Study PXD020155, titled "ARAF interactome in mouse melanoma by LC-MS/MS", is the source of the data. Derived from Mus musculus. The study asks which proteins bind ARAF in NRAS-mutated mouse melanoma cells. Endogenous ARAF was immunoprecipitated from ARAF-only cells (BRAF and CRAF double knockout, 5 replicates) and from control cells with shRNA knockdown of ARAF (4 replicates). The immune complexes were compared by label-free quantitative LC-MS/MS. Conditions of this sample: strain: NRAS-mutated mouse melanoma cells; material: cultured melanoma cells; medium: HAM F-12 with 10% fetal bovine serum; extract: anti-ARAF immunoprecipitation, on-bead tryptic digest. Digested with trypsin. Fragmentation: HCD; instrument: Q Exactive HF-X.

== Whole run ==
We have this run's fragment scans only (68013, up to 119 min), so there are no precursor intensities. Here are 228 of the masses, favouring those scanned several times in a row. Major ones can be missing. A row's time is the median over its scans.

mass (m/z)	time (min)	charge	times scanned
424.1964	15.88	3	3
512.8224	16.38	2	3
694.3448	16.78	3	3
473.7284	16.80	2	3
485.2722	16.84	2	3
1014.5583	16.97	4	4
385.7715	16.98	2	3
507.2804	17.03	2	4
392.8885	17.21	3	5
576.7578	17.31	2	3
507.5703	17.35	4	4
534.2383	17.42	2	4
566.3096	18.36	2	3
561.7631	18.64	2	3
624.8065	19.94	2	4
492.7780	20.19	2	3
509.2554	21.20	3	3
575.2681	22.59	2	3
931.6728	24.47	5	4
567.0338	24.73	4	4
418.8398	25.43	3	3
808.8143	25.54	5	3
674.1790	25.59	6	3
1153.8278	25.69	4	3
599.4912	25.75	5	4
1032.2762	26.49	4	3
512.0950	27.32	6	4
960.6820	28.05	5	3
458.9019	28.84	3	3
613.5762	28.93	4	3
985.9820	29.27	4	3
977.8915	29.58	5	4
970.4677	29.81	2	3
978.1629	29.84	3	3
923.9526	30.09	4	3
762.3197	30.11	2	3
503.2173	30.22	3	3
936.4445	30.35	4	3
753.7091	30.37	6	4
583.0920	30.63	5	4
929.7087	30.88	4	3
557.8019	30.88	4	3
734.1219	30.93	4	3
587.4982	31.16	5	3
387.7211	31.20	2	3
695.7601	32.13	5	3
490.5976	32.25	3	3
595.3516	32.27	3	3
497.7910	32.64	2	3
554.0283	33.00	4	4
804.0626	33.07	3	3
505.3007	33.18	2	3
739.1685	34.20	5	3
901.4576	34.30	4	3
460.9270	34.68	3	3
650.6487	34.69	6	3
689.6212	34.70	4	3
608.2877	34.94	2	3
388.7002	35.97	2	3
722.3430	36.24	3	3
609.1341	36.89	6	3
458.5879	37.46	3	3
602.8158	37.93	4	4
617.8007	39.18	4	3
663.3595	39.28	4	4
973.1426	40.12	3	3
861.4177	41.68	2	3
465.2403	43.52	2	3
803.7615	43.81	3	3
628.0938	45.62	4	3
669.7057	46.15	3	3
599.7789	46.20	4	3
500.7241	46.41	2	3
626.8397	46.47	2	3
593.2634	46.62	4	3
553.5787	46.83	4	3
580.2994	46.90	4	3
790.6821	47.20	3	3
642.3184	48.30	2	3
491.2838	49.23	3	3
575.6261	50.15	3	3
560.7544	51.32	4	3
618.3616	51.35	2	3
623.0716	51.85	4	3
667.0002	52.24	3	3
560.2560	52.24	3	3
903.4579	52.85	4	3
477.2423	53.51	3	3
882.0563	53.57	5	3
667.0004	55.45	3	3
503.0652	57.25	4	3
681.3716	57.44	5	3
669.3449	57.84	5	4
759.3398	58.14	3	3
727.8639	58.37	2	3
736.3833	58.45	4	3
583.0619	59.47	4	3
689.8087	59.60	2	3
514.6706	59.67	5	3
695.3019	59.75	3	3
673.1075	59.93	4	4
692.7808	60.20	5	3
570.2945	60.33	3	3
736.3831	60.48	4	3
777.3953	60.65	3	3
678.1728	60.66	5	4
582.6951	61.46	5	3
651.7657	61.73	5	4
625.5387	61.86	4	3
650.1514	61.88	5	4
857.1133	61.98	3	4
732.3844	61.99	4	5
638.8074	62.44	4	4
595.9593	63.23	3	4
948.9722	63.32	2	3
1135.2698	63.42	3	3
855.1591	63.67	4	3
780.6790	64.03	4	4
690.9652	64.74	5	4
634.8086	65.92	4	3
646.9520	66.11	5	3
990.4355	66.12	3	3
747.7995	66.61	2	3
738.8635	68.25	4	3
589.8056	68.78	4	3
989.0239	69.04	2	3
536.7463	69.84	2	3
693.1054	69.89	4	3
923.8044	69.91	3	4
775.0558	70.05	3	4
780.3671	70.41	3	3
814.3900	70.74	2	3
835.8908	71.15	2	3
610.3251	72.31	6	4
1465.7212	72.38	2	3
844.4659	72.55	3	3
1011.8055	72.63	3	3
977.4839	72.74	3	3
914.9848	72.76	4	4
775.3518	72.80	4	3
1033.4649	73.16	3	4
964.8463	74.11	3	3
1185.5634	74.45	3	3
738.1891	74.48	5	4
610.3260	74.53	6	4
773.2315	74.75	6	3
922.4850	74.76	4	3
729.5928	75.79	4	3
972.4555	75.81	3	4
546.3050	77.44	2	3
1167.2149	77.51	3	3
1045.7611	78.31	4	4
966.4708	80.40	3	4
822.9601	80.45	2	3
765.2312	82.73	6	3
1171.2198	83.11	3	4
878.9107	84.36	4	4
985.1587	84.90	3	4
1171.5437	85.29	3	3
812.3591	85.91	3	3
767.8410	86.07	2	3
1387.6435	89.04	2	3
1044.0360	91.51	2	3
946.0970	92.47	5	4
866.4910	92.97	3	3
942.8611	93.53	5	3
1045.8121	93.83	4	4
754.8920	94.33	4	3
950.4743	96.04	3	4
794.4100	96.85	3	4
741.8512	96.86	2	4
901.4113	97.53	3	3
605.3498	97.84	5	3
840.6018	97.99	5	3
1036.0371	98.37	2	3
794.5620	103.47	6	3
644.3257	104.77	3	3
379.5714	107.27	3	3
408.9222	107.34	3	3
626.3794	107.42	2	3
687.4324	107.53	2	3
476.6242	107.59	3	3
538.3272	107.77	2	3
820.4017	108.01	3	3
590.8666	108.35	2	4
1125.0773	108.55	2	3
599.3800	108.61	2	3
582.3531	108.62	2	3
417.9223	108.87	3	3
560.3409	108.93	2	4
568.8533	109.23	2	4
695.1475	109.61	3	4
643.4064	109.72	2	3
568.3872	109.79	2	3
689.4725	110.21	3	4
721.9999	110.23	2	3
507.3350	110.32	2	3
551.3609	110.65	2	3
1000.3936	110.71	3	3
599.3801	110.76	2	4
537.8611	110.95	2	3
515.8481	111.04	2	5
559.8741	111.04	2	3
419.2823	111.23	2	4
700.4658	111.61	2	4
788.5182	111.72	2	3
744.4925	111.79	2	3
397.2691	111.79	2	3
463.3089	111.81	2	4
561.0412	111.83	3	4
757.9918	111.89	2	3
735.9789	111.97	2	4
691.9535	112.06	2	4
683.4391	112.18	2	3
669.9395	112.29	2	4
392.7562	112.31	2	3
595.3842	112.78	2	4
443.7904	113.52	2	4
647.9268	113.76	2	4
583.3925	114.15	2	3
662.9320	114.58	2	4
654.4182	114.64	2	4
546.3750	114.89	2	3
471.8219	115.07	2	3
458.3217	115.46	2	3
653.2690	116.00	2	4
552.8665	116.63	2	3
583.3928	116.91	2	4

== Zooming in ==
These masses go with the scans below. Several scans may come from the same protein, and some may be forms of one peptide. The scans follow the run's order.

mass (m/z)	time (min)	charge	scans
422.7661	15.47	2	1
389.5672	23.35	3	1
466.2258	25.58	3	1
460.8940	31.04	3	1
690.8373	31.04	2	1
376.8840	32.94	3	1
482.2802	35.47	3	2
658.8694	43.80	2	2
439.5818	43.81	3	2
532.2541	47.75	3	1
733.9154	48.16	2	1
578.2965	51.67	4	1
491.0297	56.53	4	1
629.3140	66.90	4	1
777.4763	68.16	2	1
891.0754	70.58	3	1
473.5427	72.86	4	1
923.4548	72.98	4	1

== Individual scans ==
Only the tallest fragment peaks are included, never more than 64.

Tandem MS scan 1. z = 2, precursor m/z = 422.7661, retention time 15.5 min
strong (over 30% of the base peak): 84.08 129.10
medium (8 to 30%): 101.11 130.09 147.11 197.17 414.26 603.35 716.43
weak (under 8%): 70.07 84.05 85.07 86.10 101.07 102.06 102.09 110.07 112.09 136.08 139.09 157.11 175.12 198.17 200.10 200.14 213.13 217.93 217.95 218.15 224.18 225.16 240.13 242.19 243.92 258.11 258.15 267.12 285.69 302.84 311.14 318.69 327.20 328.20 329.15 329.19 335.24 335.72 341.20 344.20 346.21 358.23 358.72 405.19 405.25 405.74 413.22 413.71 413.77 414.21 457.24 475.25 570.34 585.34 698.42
Peptide: KLKEQAK (almost certain)
Protein: pre-rRNA 2'-O-ribose RNA methyltransferase FTSJ3 (Ftsj3, Q9DBE9)
Labelled peaks: 84.05: E-H2O immonium | 84.08: K-NH3 immonium | 86.10: L/I immonium | 101.07: Q immonium | 101.11: a1 | 102.06: E immonium | 129.10: y1-H2O | 130.09: y1-NH3 | 147.11: y1 | 200.14: y2-H2O | 218.15: y2 | 224.18: b2-H2O | 225.16: b2-NH3 | 242.19: b2 | 311.14: internal EQA-H2O | 328.20: y3-H2O | 329.15: internal EQA | 329.19: y3-NH3 | 341.20: b6-NH3++ | 346.21: y3 | 358.72: y6++ | 414.26: parent-NH3++ | 457.24: y4-H2O | 475.25: y4 | 585.34: y5-H2O | 603.35: y5 | 698.42: b6 | 716.43: y6

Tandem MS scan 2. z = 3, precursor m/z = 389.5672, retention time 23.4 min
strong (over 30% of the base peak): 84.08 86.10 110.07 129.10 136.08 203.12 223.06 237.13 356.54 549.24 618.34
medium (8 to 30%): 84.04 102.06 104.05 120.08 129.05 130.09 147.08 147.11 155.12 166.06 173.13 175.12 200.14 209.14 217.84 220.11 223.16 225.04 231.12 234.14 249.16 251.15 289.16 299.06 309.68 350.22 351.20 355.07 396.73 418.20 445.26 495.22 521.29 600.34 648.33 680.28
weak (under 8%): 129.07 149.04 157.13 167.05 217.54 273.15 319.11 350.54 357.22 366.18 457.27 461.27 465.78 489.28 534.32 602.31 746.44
Peptide: VHLAKPSSLSK (almost certain)
Protein: Protein HIRA (Hira, Q61666)
Labelled peaks: 84.08: K-NH3 immonium | 86.10: L/I immonium | 110.07: H immonium | 129.10: y1-H2O | 130.09: y1-NH3 | 147.11: y1 | 209.14: a2 | 234.14: y2 | 237.13: b2 | 309.68: y6++ | 350.22: b3 | 356.54: y10+++ | 457.27: y9-NH3++ | 465.78: y9++ | 521.29: y5 | 534.32: y10++ | 600.34: y6-H2O | 618.34: y6 | 746.44: y7
Probable second peptide in the scan: VMMEGGR [z=2] - 175.12: y1 | 231.12: b2 | 289.16: y3 | 418.20: y4 | 549.24: y5 | 680.28: y6

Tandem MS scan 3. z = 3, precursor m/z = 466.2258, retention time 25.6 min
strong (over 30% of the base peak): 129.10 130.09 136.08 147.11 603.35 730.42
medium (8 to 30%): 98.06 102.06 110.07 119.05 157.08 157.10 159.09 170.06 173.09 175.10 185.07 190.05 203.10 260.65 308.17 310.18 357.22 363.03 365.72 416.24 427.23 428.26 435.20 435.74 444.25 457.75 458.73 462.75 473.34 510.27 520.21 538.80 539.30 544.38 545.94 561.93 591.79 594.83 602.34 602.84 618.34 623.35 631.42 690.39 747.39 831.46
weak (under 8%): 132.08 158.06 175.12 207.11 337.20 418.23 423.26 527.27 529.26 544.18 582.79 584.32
Peptide: M[Oxidation]DETDASSAVKVK (highly likely)
Protein: TAR DNA-binding protein 43 (Tardbp, Q921F2)
Labelled peaks: 102.06: E immonium | 129.10: y1-H2O | 130.09: y1-NH3 | 147.11: y1 | 444.25: y9-NH3++ | 473.34: y4 | 544.38: y5 | 631.42: y6

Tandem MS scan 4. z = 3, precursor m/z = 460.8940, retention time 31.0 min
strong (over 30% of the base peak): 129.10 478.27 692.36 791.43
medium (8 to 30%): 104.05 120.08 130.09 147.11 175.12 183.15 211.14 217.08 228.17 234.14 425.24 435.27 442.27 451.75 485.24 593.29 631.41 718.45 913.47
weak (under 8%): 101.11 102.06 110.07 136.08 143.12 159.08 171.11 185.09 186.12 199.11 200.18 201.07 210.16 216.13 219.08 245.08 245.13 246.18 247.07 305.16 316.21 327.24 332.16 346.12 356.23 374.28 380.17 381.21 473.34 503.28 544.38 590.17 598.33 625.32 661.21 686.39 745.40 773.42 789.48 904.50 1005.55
Compared with scan 3, this peptide measures about 16.00 Da lighter. The peaks in common include scan 3's y1, y4, y5 and y6.
Peptide: MDETDASSAVKVK (almost certain)
Protein: TAR DNA-binding protein 43 (Tardbp, Q921F2)
Labelled peaks: 101.11: K immonium | 102.06: E immonium | 104.05: M immonium | 129.10: y1-H2O | 130.09: y1-NH3 | 147.11: y1 | 219.08: a2 | 246.18: y2 | 247.07: b2 | 316.21: y6++ | 374.28: y3 | 473.34: y4 | 503.28: y10++ | 544.38: y5 | 625.32: y12++ | 631.41: y6 | 718.45: y7 | 789.48: y8 | 1005.55: y10
Probable second peptide in the scan: KVVDPFSK [z=2] - 228.17: b2 | 234.14: y2 | 327.24: b3 | 381.21: y3 | 442.27: b4 | 478.27: y4 | 593.29: y5 | 686.39: b6 | 692.36: y6 | 773.42: b7 | 791.43: y7

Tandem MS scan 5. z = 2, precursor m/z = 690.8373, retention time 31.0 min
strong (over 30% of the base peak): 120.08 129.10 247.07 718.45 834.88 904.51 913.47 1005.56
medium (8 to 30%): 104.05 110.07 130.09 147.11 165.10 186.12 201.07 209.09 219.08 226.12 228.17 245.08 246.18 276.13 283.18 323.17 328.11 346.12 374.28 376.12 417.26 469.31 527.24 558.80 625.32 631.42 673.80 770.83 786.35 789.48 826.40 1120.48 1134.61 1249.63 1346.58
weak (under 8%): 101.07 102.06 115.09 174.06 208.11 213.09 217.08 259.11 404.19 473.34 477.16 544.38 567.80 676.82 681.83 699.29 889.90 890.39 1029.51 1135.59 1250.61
The same neutral mass as scan 4, in a different charge state and at about the same time. Recurring here: scan 4's y3, y4, y5, y6, y7, y8, y10 and y12++.
Peptide: MDETDASSAVKVK (almost certain)
Protein: TAR DNA-binding protein 43 (Tardbp, Q921F2)
Labelled peaks: 102.06: E immonium | 104.05: M immonium | 129.10: y1-H2O | 130.09: y1-NH3 | 147.11: y1 | 219.08: a2 | 228.17: y2-H2O | 246.18: y2 | 247.07: b2 | 328.11: internal DET-H2O | 346.12: internal DET | 374.28: y3 | 376.12: b3 | 473.34: y4 | 477.16: b4 | 544.38: y5 | 558.80: y11-H2O++ | 567.80: y11++ | 625.32: y12++ | 631.42: y6 | 681.83: parent-H2O++ | 718.45: y7 | 789.48: y8 | 904.51: y9 | 1005.56: y10 | 1134.61: y11 | 1249.63: y12

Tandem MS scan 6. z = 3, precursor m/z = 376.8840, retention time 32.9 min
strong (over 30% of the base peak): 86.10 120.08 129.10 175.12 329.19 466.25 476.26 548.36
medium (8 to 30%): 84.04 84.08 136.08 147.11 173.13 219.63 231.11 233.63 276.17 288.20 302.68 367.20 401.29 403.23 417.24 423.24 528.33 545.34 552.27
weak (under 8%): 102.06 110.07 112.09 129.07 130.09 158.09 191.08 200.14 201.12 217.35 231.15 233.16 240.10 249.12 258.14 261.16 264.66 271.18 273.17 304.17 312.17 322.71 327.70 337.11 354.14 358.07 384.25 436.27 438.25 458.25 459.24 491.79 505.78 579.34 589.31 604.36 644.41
Peptide: EQNLVKELR (almost certain)
Protein: Protein HIRA (Hira, Q61666)
Labelled peaks: 84.04: E-H2O immonium | 84.08: K-NH3 immonium | 86.10: L/I immonium | 102.06: a1 | 112.09: R-NH3 immonium | 158.09: y1-NH3 | 175.12: y1 | 240.10: b2-H2O | 264.66: y4-NH3++ | 271.18: y2-NH3 | 273.17: y4++ | 288.20: y2 | 322.71: y5++ | 354.14: b3-H2O | 417.24: y3 | 436.27: y7++ | 491.79: y8-NH3++ | 545.34: y4 | 644.41: y5

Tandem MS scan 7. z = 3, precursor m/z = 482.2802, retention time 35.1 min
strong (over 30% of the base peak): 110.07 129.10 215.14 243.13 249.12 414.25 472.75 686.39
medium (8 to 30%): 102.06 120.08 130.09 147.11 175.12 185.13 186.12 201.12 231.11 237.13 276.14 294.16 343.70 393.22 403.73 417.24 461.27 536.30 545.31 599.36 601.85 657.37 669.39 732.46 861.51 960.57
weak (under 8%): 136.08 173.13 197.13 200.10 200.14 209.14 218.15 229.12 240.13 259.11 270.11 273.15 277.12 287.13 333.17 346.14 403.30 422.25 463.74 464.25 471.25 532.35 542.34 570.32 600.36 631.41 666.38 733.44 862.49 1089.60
Peptide: LELEVETVEKKK (almost certain)
Protein: Protein HIRA (Hira, Q61666)
Labelled peaks: 102.06: E immonium | 129.10: y1-H2O | 130.09: y1-NH3 | 147.11: y1 | 215.14: a2 | 243.13: b2 | 403.30: y3 | 422.25: y7-H2O++ | 471.25: internal ELEV | 532.35: y4 | 536.30: y9-H2O++ | 545.31: y9++ | 601.85: y10++ | 631.41: y5 | 657.37: y11-H2O++ | 666.38: y11++ | 732.46: y6 | 861.51: y7 | 960.57: y8

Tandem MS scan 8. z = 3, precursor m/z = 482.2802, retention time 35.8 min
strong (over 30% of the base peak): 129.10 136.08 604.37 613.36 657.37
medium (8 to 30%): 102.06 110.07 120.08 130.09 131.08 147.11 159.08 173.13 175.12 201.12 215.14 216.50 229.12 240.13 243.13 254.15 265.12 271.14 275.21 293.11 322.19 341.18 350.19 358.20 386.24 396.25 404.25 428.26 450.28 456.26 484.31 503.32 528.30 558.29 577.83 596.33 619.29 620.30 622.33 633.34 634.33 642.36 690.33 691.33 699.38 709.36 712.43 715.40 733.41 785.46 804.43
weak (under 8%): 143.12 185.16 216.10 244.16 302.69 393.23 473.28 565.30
Peptide: KLELEVETVEKK (almost certain)
Protein: Protein HIRA (Hira, Q61666)
Labelled peaks: 102.06: E immonium | 129.10: y1-H2O | 130.09: y1-NH3 | 147.11: y1 | 275.21: y2 | 302.69: y5++ | 358.20: y6-H2O++ | 386.24: y3-H2O | 404.25: y3 | 484.31: b4 | 503.32: y4 | 596.33: b5-NH3 | 604.37: y5 | 613.36: b5 | 712.43: b6 | 715.40: y6-H2O | 733.41: y6

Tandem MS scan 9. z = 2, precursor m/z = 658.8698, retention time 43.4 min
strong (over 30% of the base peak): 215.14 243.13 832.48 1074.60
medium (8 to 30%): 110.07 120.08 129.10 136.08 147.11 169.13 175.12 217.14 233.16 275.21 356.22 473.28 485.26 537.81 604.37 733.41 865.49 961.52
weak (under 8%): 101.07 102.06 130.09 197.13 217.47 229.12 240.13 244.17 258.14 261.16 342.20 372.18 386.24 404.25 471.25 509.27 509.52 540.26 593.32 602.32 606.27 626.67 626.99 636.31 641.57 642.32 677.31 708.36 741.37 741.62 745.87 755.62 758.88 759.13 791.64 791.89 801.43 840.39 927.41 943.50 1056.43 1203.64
Against scan 7, this peptide measures about 128.09 Da lighter. The peaks in common include that scan's b2 and y1. Moved by the same mass: that scan's y3 to 275.21 (y2 here), y4 to 404.25 (y3 here), y6 to 604.37 (y5 here), y7 to 733.41 (y6 here), y8 to 832.48 (y7 here).
Peptide: LELEVETVEKK (almost certain)
Protein: Protein HIRA (Hira, Q61666)
Labelled peaks: 102.06: E immonium | 129.10: y1-H2O | 130.09: y1-NH3 | 147.11: y1 | 215.14: a2 | 229.12: internal EV | 240.13: internal EK-H2O | 243.13: b2 | 258.14: internal EK | 275.21: y2 | 342.20: internal LEV | 356.22: b3 | 372.18: internal ELE | 386.24: y3-H2O | 404.25: y3 | 471.25: internal ELEV | 485.26: b4 | 537.81: y9++ | 593.32: y10-H2O++ | 602.32: y10++ | 604.37: y5 | 733.41: y6 | 832.48: y7 | 961.52: y8 | 1074.60: y9 | 1203.64: y10

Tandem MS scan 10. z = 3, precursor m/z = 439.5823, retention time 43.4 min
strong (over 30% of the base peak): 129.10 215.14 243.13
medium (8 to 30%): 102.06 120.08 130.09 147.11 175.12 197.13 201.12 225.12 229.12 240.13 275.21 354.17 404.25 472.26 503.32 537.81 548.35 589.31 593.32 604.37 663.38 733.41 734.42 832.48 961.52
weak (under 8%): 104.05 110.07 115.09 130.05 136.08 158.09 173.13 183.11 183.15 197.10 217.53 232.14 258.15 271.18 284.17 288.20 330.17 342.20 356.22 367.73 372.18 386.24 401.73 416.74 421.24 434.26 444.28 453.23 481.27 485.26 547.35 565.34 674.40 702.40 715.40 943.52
Same neutral mass as scan 9, at another charge and at about the same time. Recurring here: that scan's y1, y2, y3, y5, y6, y7, y8 and y9++.
Peptide: LELEVETVEKK (almost certain)
Protein: Protein HIRA (Hira, Q61666)
Labelled peaks: 102.06: E immonium | 129.10: y1-H2O | 130.09: y1-NH3 | 147.11: y1 | 173.13: internal TV-CO | 183.11: internal TV-H2O | 201.12: internal TV | 215.14: a2 | 225.12: b2-H2O | 229.12: internal EV | 240.13: internal EK-H2O | 243.13: b2 | 258.15: internal EK | 275.21: y2 | 330.17: internal VET | 342.20: internal LEV | 354.17: internal ELE-H2O | 356.22: b3 | 372.18: internal ELE | 386.24: y3-H2O | 404.25: y3 | 416.74: y7++ | 472.26: y8-H2O++ | 481.27: y8++ | 485.26: b4 | 503.32: y4 | 537.81: y9++ | 593.32: y10-H2O++ | 604.37: y5 | 715.40: y6-H2O | 733.41: y6 | 832.48: y7 | 943.52: y8-H2O | 961.52: y8

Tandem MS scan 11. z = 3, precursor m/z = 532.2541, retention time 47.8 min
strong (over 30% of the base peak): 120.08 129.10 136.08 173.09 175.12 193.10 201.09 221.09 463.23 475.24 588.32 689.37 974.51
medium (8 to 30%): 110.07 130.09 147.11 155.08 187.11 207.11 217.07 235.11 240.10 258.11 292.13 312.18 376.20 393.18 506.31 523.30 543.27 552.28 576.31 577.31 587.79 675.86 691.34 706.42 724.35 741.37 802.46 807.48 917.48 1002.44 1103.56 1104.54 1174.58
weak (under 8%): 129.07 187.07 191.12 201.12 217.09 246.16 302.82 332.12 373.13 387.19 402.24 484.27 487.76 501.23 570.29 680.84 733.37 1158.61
Peptide: AEGYAEGDLTLYHR (almost certain)
Protein: pre-rRNA 2'-O-ribose RNA methyltransferase FTSJ3 (Ftsj3, Q9DBE9)
Labelled peaks: 110.07: H immonium | 136.08: Y immonium | 173.09: a2 | 175.12: y1 | 187.07: internal EG | 193.10: internal GY-CO | 201.09: b2 | 207.11: internal YA-CO | 221.09: internal GY | 235.11: internal YA | 240.10: b3-H2O | 258.11: b3 | 292.13: internal GYA | 312.18: y2 | 373.13: internal AEGD | 387.19: internal GDLT | 475.24: y3 | 487.76: y8++ | 543.27: y9-H2O++ | 552.28: y9++ | 587.79: y10++ | 588.32: y4 | 689.37: y5 | 802.46: y6 | 917.48: y7 | 974.51: y8 | 1103.56: y9 | 1174.58: y10

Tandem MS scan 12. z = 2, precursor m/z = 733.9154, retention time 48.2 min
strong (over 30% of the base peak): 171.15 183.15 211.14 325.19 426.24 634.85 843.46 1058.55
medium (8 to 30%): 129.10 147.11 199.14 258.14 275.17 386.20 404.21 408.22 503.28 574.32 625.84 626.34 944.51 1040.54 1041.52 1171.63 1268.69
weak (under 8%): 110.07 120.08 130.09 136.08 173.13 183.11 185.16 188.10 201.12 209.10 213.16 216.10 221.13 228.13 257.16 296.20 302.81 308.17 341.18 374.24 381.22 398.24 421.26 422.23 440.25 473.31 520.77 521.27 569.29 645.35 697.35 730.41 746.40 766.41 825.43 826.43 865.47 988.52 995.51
Peptide: VVPINTPTAAVEQK (almost certain)
Protein: tRNA (34-2'-O)-methyltransferase regulator WDR6 (Wdr6, Q99ME2)
Labelled peaks: 129.10: y1-H2O | 130.09: y1-NH3 | 147.11: y1 | 171.15: a2 | 183.15: internal PI-CO | 188.10: internal NT-CO | 199.14: b2 | 211.14: internal PI | 216.10: internal NT | 228.13: internal IN | 257.16: y2-H2O | 258.14: y2-NH3 | 275.17: y2 | 296.20: b3 | 325.19: internal PIN | 341.18: internal PTAA | 386.20: y3-H2O | 404.21: y3 | 422.23: y8++ | 426.24: internal PINT | 503.28: y4 | 520.77: y10-H2O++ | 521.27: y10-NH3++ | 569.29: internal PTAAVE | 574.32: y5 | 625.84: y12-H2O++ | 626.34: y12-NH3++ | 634.85: y12++ | 645.35: y6 | 746.40: y7 | 826.43: y8-NH3 | 843.46: y8 | 944.51: y9 | 1040.54: y10-H2O | 1041.52: y10-NH3 | 1058.55: y10 | 1171.63: y11 | 1268.69: y12

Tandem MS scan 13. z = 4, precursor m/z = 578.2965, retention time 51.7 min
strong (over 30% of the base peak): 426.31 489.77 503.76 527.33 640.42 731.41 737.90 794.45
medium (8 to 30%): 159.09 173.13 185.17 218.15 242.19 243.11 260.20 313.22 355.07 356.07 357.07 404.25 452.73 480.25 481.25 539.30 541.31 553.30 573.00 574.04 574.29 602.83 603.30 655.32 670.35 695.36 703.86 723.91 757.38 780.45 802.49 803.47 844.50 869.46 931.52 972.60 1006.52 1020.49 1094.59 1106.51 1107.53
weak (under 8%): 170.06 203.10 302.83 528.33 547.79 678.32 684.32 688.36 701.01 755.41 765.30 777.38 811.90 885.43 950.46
Peptide: WLLRGQDHVVSDFSEHGSLK (almost certain)
Protein: Delta-1-pyrroline-5-carboxylate synthase (Aldh18a1, Q9Z110)
Labelled peaks: 159.09: W immonium | 242.19: y2-H2O | 260.20: y2 | 404.25: y4 | 452.73: y8++ | 503.76: b8++ | 541.31: y5 | 553.30: b9++ | 574.04: parent-NH3++++ | 574.29: parent-NH3++++ iso1 | 602.83: b10++ | 603.30: y11++ | 655.32: b17+++ | 670.35: y6 | 684.32: b18+++ | 695.36: b12-NH3++ | 703.86: b12++ | 757.38: y7 | 777.38: b13++ | 811.90: b14-H2O++ | 869.46: b7 | 885.43: b15++ | 1006.52: b8 | 1106.51: y10
Probable second peptide in the scan: RISGLIYEETRGVLK [z=3] - 527.33: b5 | 640.42: b6 | 803.47: b7 | 931.52: y8 | 1094.59: y9

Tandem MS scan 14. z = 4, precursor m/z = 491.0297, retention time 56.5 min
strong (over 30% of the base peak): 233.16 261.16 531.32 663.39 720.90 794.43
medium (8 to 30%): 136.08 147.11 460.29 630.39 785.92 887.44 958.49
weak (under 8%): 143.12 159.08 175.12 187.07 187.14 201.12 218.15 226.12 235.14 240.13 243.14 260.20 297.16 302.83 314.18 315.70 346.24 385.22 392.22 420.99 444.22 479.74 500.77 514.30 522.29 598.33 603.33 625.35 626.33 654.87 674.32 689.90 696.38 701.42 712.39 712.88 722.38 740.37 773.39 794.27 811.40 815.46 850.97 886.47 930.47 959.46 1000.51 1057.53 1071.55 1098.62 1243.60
Peptide: IFIFDARPSVNAVANKAK (almost certain)
Protein: Phosphatidylinositol-3,5-bisphosphate 3-phosphatase MTMR2 (Mtmr2, Q9Z2D1)
Labelled peaks: 147.11: y1 | 159.08: internal DA-CO | 187.07: internal DA | 201.12: y2-NH3 | 218.15: y2 | 233.16: a2 | 243.14: internal NK | 261.16: b2 | 314.18: internal ANK | 315.70: y6++ | 346.24: y3 | 385.22: internal ANKA | 460.29: y4 | 514.30: y5-NH3 | 531.32: y5 | 630.39: y6 | 654.87: y13-NH3++ | 663.39: y13++ | 701.42: y7 | 712.39: y14-NH3++ | 720.90: y14++ | 785.92: y15-NH3++ | 794.43: y15++ | 850.97: y16++ | 1098.62: y11

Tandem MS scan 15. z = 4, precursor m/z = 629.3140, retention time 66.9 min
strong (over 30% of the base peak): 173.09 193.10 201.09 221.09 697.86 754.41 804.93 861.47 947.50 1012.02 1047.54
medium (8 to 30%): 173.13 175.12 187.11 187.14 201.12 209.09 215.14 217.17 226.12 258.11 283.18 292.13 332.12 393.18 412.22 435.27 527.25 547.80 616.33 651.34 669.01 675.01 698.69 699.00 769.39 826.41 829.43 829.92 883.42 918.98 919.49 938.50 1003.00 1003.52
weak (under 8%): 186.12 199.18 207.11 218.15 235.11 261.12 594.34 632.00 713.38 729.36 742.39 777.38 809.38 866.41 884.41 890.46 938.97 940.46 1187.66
Against scan 11, this peptide measures about 919.49 Da heavier. Shared peaks include scan 11's b2, b3 and y1. Shifted by that mass, divided by the ion's charge: scan 11's y8++ to 947.50 (y16++ here), y9++ to 1012.02 (y17++ here), y10++ to 1047.54 (y18++ here).
Peptide: AEGYAEGDLTLYHRTSVTDFLR (almost certain)
Protein: pre-rRNA 2'-O-ribose RNA methyltransferase FTSJ3 (Ftsj3, Q9DBE9)
Labelled peaks: 173.09: a2 | 175.12: y1 | 187.11: internal SV | 187.14: internal LT-CO | 193.10: internal GY-CO | 201.09: b2 | 207.11: internal YA-CO | 215.14: internal LT | 221.09: internal GY | 235.11: internal YA | 258.11: b3 | 292.13: internal GYA | 435.27: y3 | 547.80: y9++ | 616.33: y10++ | 632.00: y16+++ | 651.34: y5 | 675.01: y17+++ | 697.86: y11++ | 698.69: y18+++ | 754.41: y12++ | 804.93: y13++ | 861.47: y14++ | 918.98: y15++ | 919.49: y15++ iso1 | 938.50: y8 | 938.97: y16-NH3++ | 947.50: y16++ | 1003.00: y17-H2O++ | 1012.02: y17++ | 1047.54: y18++

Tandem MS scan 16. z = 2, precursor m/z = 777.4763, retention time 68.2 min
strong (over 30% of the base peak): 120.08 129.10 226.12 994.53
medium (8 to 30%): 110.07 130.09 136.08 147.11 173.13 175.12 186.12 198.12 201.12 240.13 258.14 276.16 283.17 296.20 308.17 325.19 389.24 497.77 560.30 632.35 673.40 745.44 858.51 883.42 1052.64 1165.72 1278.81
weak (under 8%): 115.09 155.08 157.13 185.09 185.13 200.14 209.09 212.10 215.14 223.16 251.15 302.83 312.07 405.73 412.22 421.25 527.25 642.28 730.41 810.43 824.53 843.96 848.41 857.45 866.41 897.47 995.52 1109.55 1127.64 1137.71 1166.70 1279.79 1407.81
Peptide: LSLILRQPMILEK (almost certain)
Protein: Elongation factor Tu, mitochondrial (Tufm, Q8BFR5)
Labelled peaks: 129.10: y1-H2O | 130.09: y1-NH3 | 147.11: y1 | 173.13: a2 | 201.12: b2 | 258.14: y2-H2O | 276.16: y2 | 296.20: b3-H2O | 389.24: y3 | 730.41: y6 | 824.53: b7 | 1052.64: b9 | 1127.64: y9 | 1165.72: b10 | 1278.81: b11 | 1407.81: b12

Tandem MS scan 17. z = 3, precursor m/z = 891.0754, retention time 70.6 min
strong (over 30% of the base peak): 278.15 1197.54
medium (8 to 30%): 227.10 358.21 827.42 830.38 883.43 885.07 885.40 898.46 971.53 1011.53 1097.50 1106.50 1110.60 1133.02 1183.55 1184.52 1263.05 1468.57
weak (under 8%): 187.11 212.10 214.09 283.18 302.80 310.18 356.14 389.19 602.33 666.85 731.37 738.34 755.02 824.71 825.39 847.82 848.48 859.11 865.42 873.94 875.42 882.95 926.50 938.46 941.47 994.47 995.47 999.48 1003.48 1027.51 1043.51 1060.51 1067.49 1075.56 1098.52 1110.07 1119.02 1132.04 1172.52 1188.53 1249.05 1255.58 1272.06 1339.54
Peptide: [Gln->pyro-Glu]-QAPEEEEEREEEQLNRTLAEMK (almost certain)
Protein: pre-rRNA 2'-O-ribose RNA methyltransferase FTSJ3 (Ftsj3, Q9DBE9)
Labelled peaks: 227.10: internal PE | 278.15: y2 | 356.14: internal PEE | 389.19: y3-H2O | 602.33: y10++ | 666.85: y11++ | 731.37: y12++ | 830.38: y20+++ | 848.48: y7 | 865.42: y14-NH3++ | 873.94: y14++ | 885.07: parent-H2O+++ | 885.40: parent-NH3+++ | 938.46: y15++ | 994.47: y16-NH3++ | 1067.49: y17++ | 1097.50: b18++ | 1132.04: y18++ | 1133.02: b19++ | 1188.53: b20-H2O++ | 1197.54: b20++ | 1263.05: b21++ | 1272.06: y21-NH3++ | 1339.54: b11 | 1468.57: b12

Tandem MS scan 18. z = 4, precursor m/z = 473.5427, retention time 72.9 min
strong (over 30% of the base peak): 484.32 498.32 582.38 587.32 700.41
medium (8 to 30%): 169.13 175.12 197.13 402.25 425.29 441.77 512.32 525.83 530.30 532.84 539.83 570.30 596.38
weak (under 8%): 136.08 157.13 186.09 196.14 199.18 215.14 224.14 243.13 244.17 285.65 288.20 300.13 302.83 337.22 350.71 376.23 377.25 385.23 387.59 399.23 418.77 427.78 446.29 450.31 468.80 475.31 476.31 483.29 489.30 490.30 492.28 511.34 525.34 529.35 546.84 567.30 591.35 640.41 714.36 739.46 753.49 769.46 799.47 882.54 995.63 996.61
Peptide: RELLKELLPVIGQNLR (almost certain)
Protein: Protein HIRA (Hira, Q61666)
Labelled peaks: 169.13: internal PV-CO | 175.12: y1 | 186.09: internal GQ | 197.13: internal PV | 215.14: internal EL-CO | 243.13: internal EL | 285.65: y5-NH3++ | 288.20: y2 | 300.13: internal GQN | 350.71: y6++ | 376.23: b6-H2O++ | 385.23: b6++ | 399.23: b3 | 402.25: y3 | 441.77: b7++ | 489.30: b8-H2O++ | 498.32: b8++ | 512.32: b4 | 530.30: y4 | 546.84: b9++ | 570.30: y5-NH3 | 587.32: y5 | 596.38: b10++ | 640.41: b5 | 700.41: y6 | 769.46: b6 | 799.47: y7 | 882.54: b7 | 995.63: b8

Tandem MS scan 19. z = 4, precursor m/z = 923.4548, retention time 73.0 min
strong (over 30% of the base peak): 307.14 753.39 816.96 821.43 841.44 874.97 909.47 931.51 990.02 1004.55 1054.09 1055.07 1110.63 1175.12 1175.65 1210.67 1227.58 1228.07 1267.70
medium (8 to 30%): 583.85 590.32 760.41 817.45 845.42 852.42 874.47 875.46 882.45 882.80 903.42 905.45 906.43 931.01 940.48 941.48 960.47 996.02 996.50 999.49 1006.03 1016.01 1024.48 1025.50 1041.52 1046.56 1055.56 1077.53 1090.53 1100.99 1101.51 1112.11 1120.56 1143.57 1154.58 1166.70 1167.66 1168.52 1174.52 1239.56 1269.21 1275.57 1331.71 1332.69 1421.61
Peptide: GGGYESEDAYQNAELVFLDIHNIHVMRESLRK (highly likely)
Protein: Phosphatidylinositol-3,5-bisphosphate 3-phosphatase MTMR2 (Mtmr2, Q9Z2D1)
Labelled peaks: 760.41: y12++ | 816.96: y13++ | 874.47: y14++ | 874.97: y14++ iso1 | 931.01: y15++ | 931.51: y15++ iso1 | 996.02: y16-NH3++ | 1004.55: y16++ | 1054.09: y17++ | 1110.63: y18++ | 1210.67: y20++ | 1267.70: y21++ | 1331.71: y22++

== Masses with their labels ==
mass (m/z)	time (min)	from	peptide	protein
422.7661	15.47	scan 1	KLKEQAK	Ftsj3
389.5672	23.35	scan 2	VHLAKPSSLSK	Hira
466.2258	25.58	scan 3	M[Oxidation]DETDASSAVKVK	Tardbp
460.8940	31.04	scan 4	MDETDASSAVKVK	Tardbp
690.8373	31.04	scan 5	MDETDASSAVKVK	Tardbp
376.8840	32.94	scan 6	EQNLVKELR	Hira
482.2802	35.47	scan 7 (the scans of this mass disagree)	LELEVETVEKKK	Hira
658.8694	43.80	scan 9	LELEVETVEKK	Hira
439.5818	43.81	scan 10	LELEVETVEKK	Hira
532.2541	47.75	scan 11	AEGYAEGDLTLYHR	Ftsj3
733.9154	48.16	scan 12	VVPINTPTAAVEQK	Wdr6
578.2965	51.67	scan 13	WLLRGQDHVVSDFSEHGSLK	Aldh18a1
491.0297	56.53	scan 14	IFIFDARPSVNAVANKAK	Mtmr2
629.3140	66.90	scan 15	AEGYAEGDLTLYHRTSVTDFLR	Ftsj3
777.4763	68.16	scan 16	LSLILRQPMILEK	Tufm
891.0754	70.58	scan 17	[Gln->pyro-Glu]-QAPEEEEEREEEQLNRTLAEMK	Ftsj3
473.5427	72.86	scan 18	RELLKELLPVIGQNLR	Hira
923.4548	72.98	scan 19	GGGYESEDAYQNAELVFLDIHNIHVMRESLRK	Mtmr2

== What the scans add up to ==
- Scans 1, 11, 15 and 17: 4 peptides of pre-rRNA 2'-O-ribose RNA methyltransferase FTSJ3 (Ftsj3, Q9DBE9). These scans cover residues 238-259, 322-328 and 353-374 of its 838 residues.
- Scans 2, 6, 7, 8, 9, 10 and 18: 6 peptides of Protein HIRA (Hira, Q61666). These scans cover residues 594-602, 616-626, 628-640 and 982-997 of its 1015 residues.
- Scans 14 and 19: 2 peptides of Phosphatidylinositol-3,5-bisphosphate 3-phosphatase MTMR2 (Mtmr2, Q9Z2D1). These scans cover residues 316-365 of its 643 residues.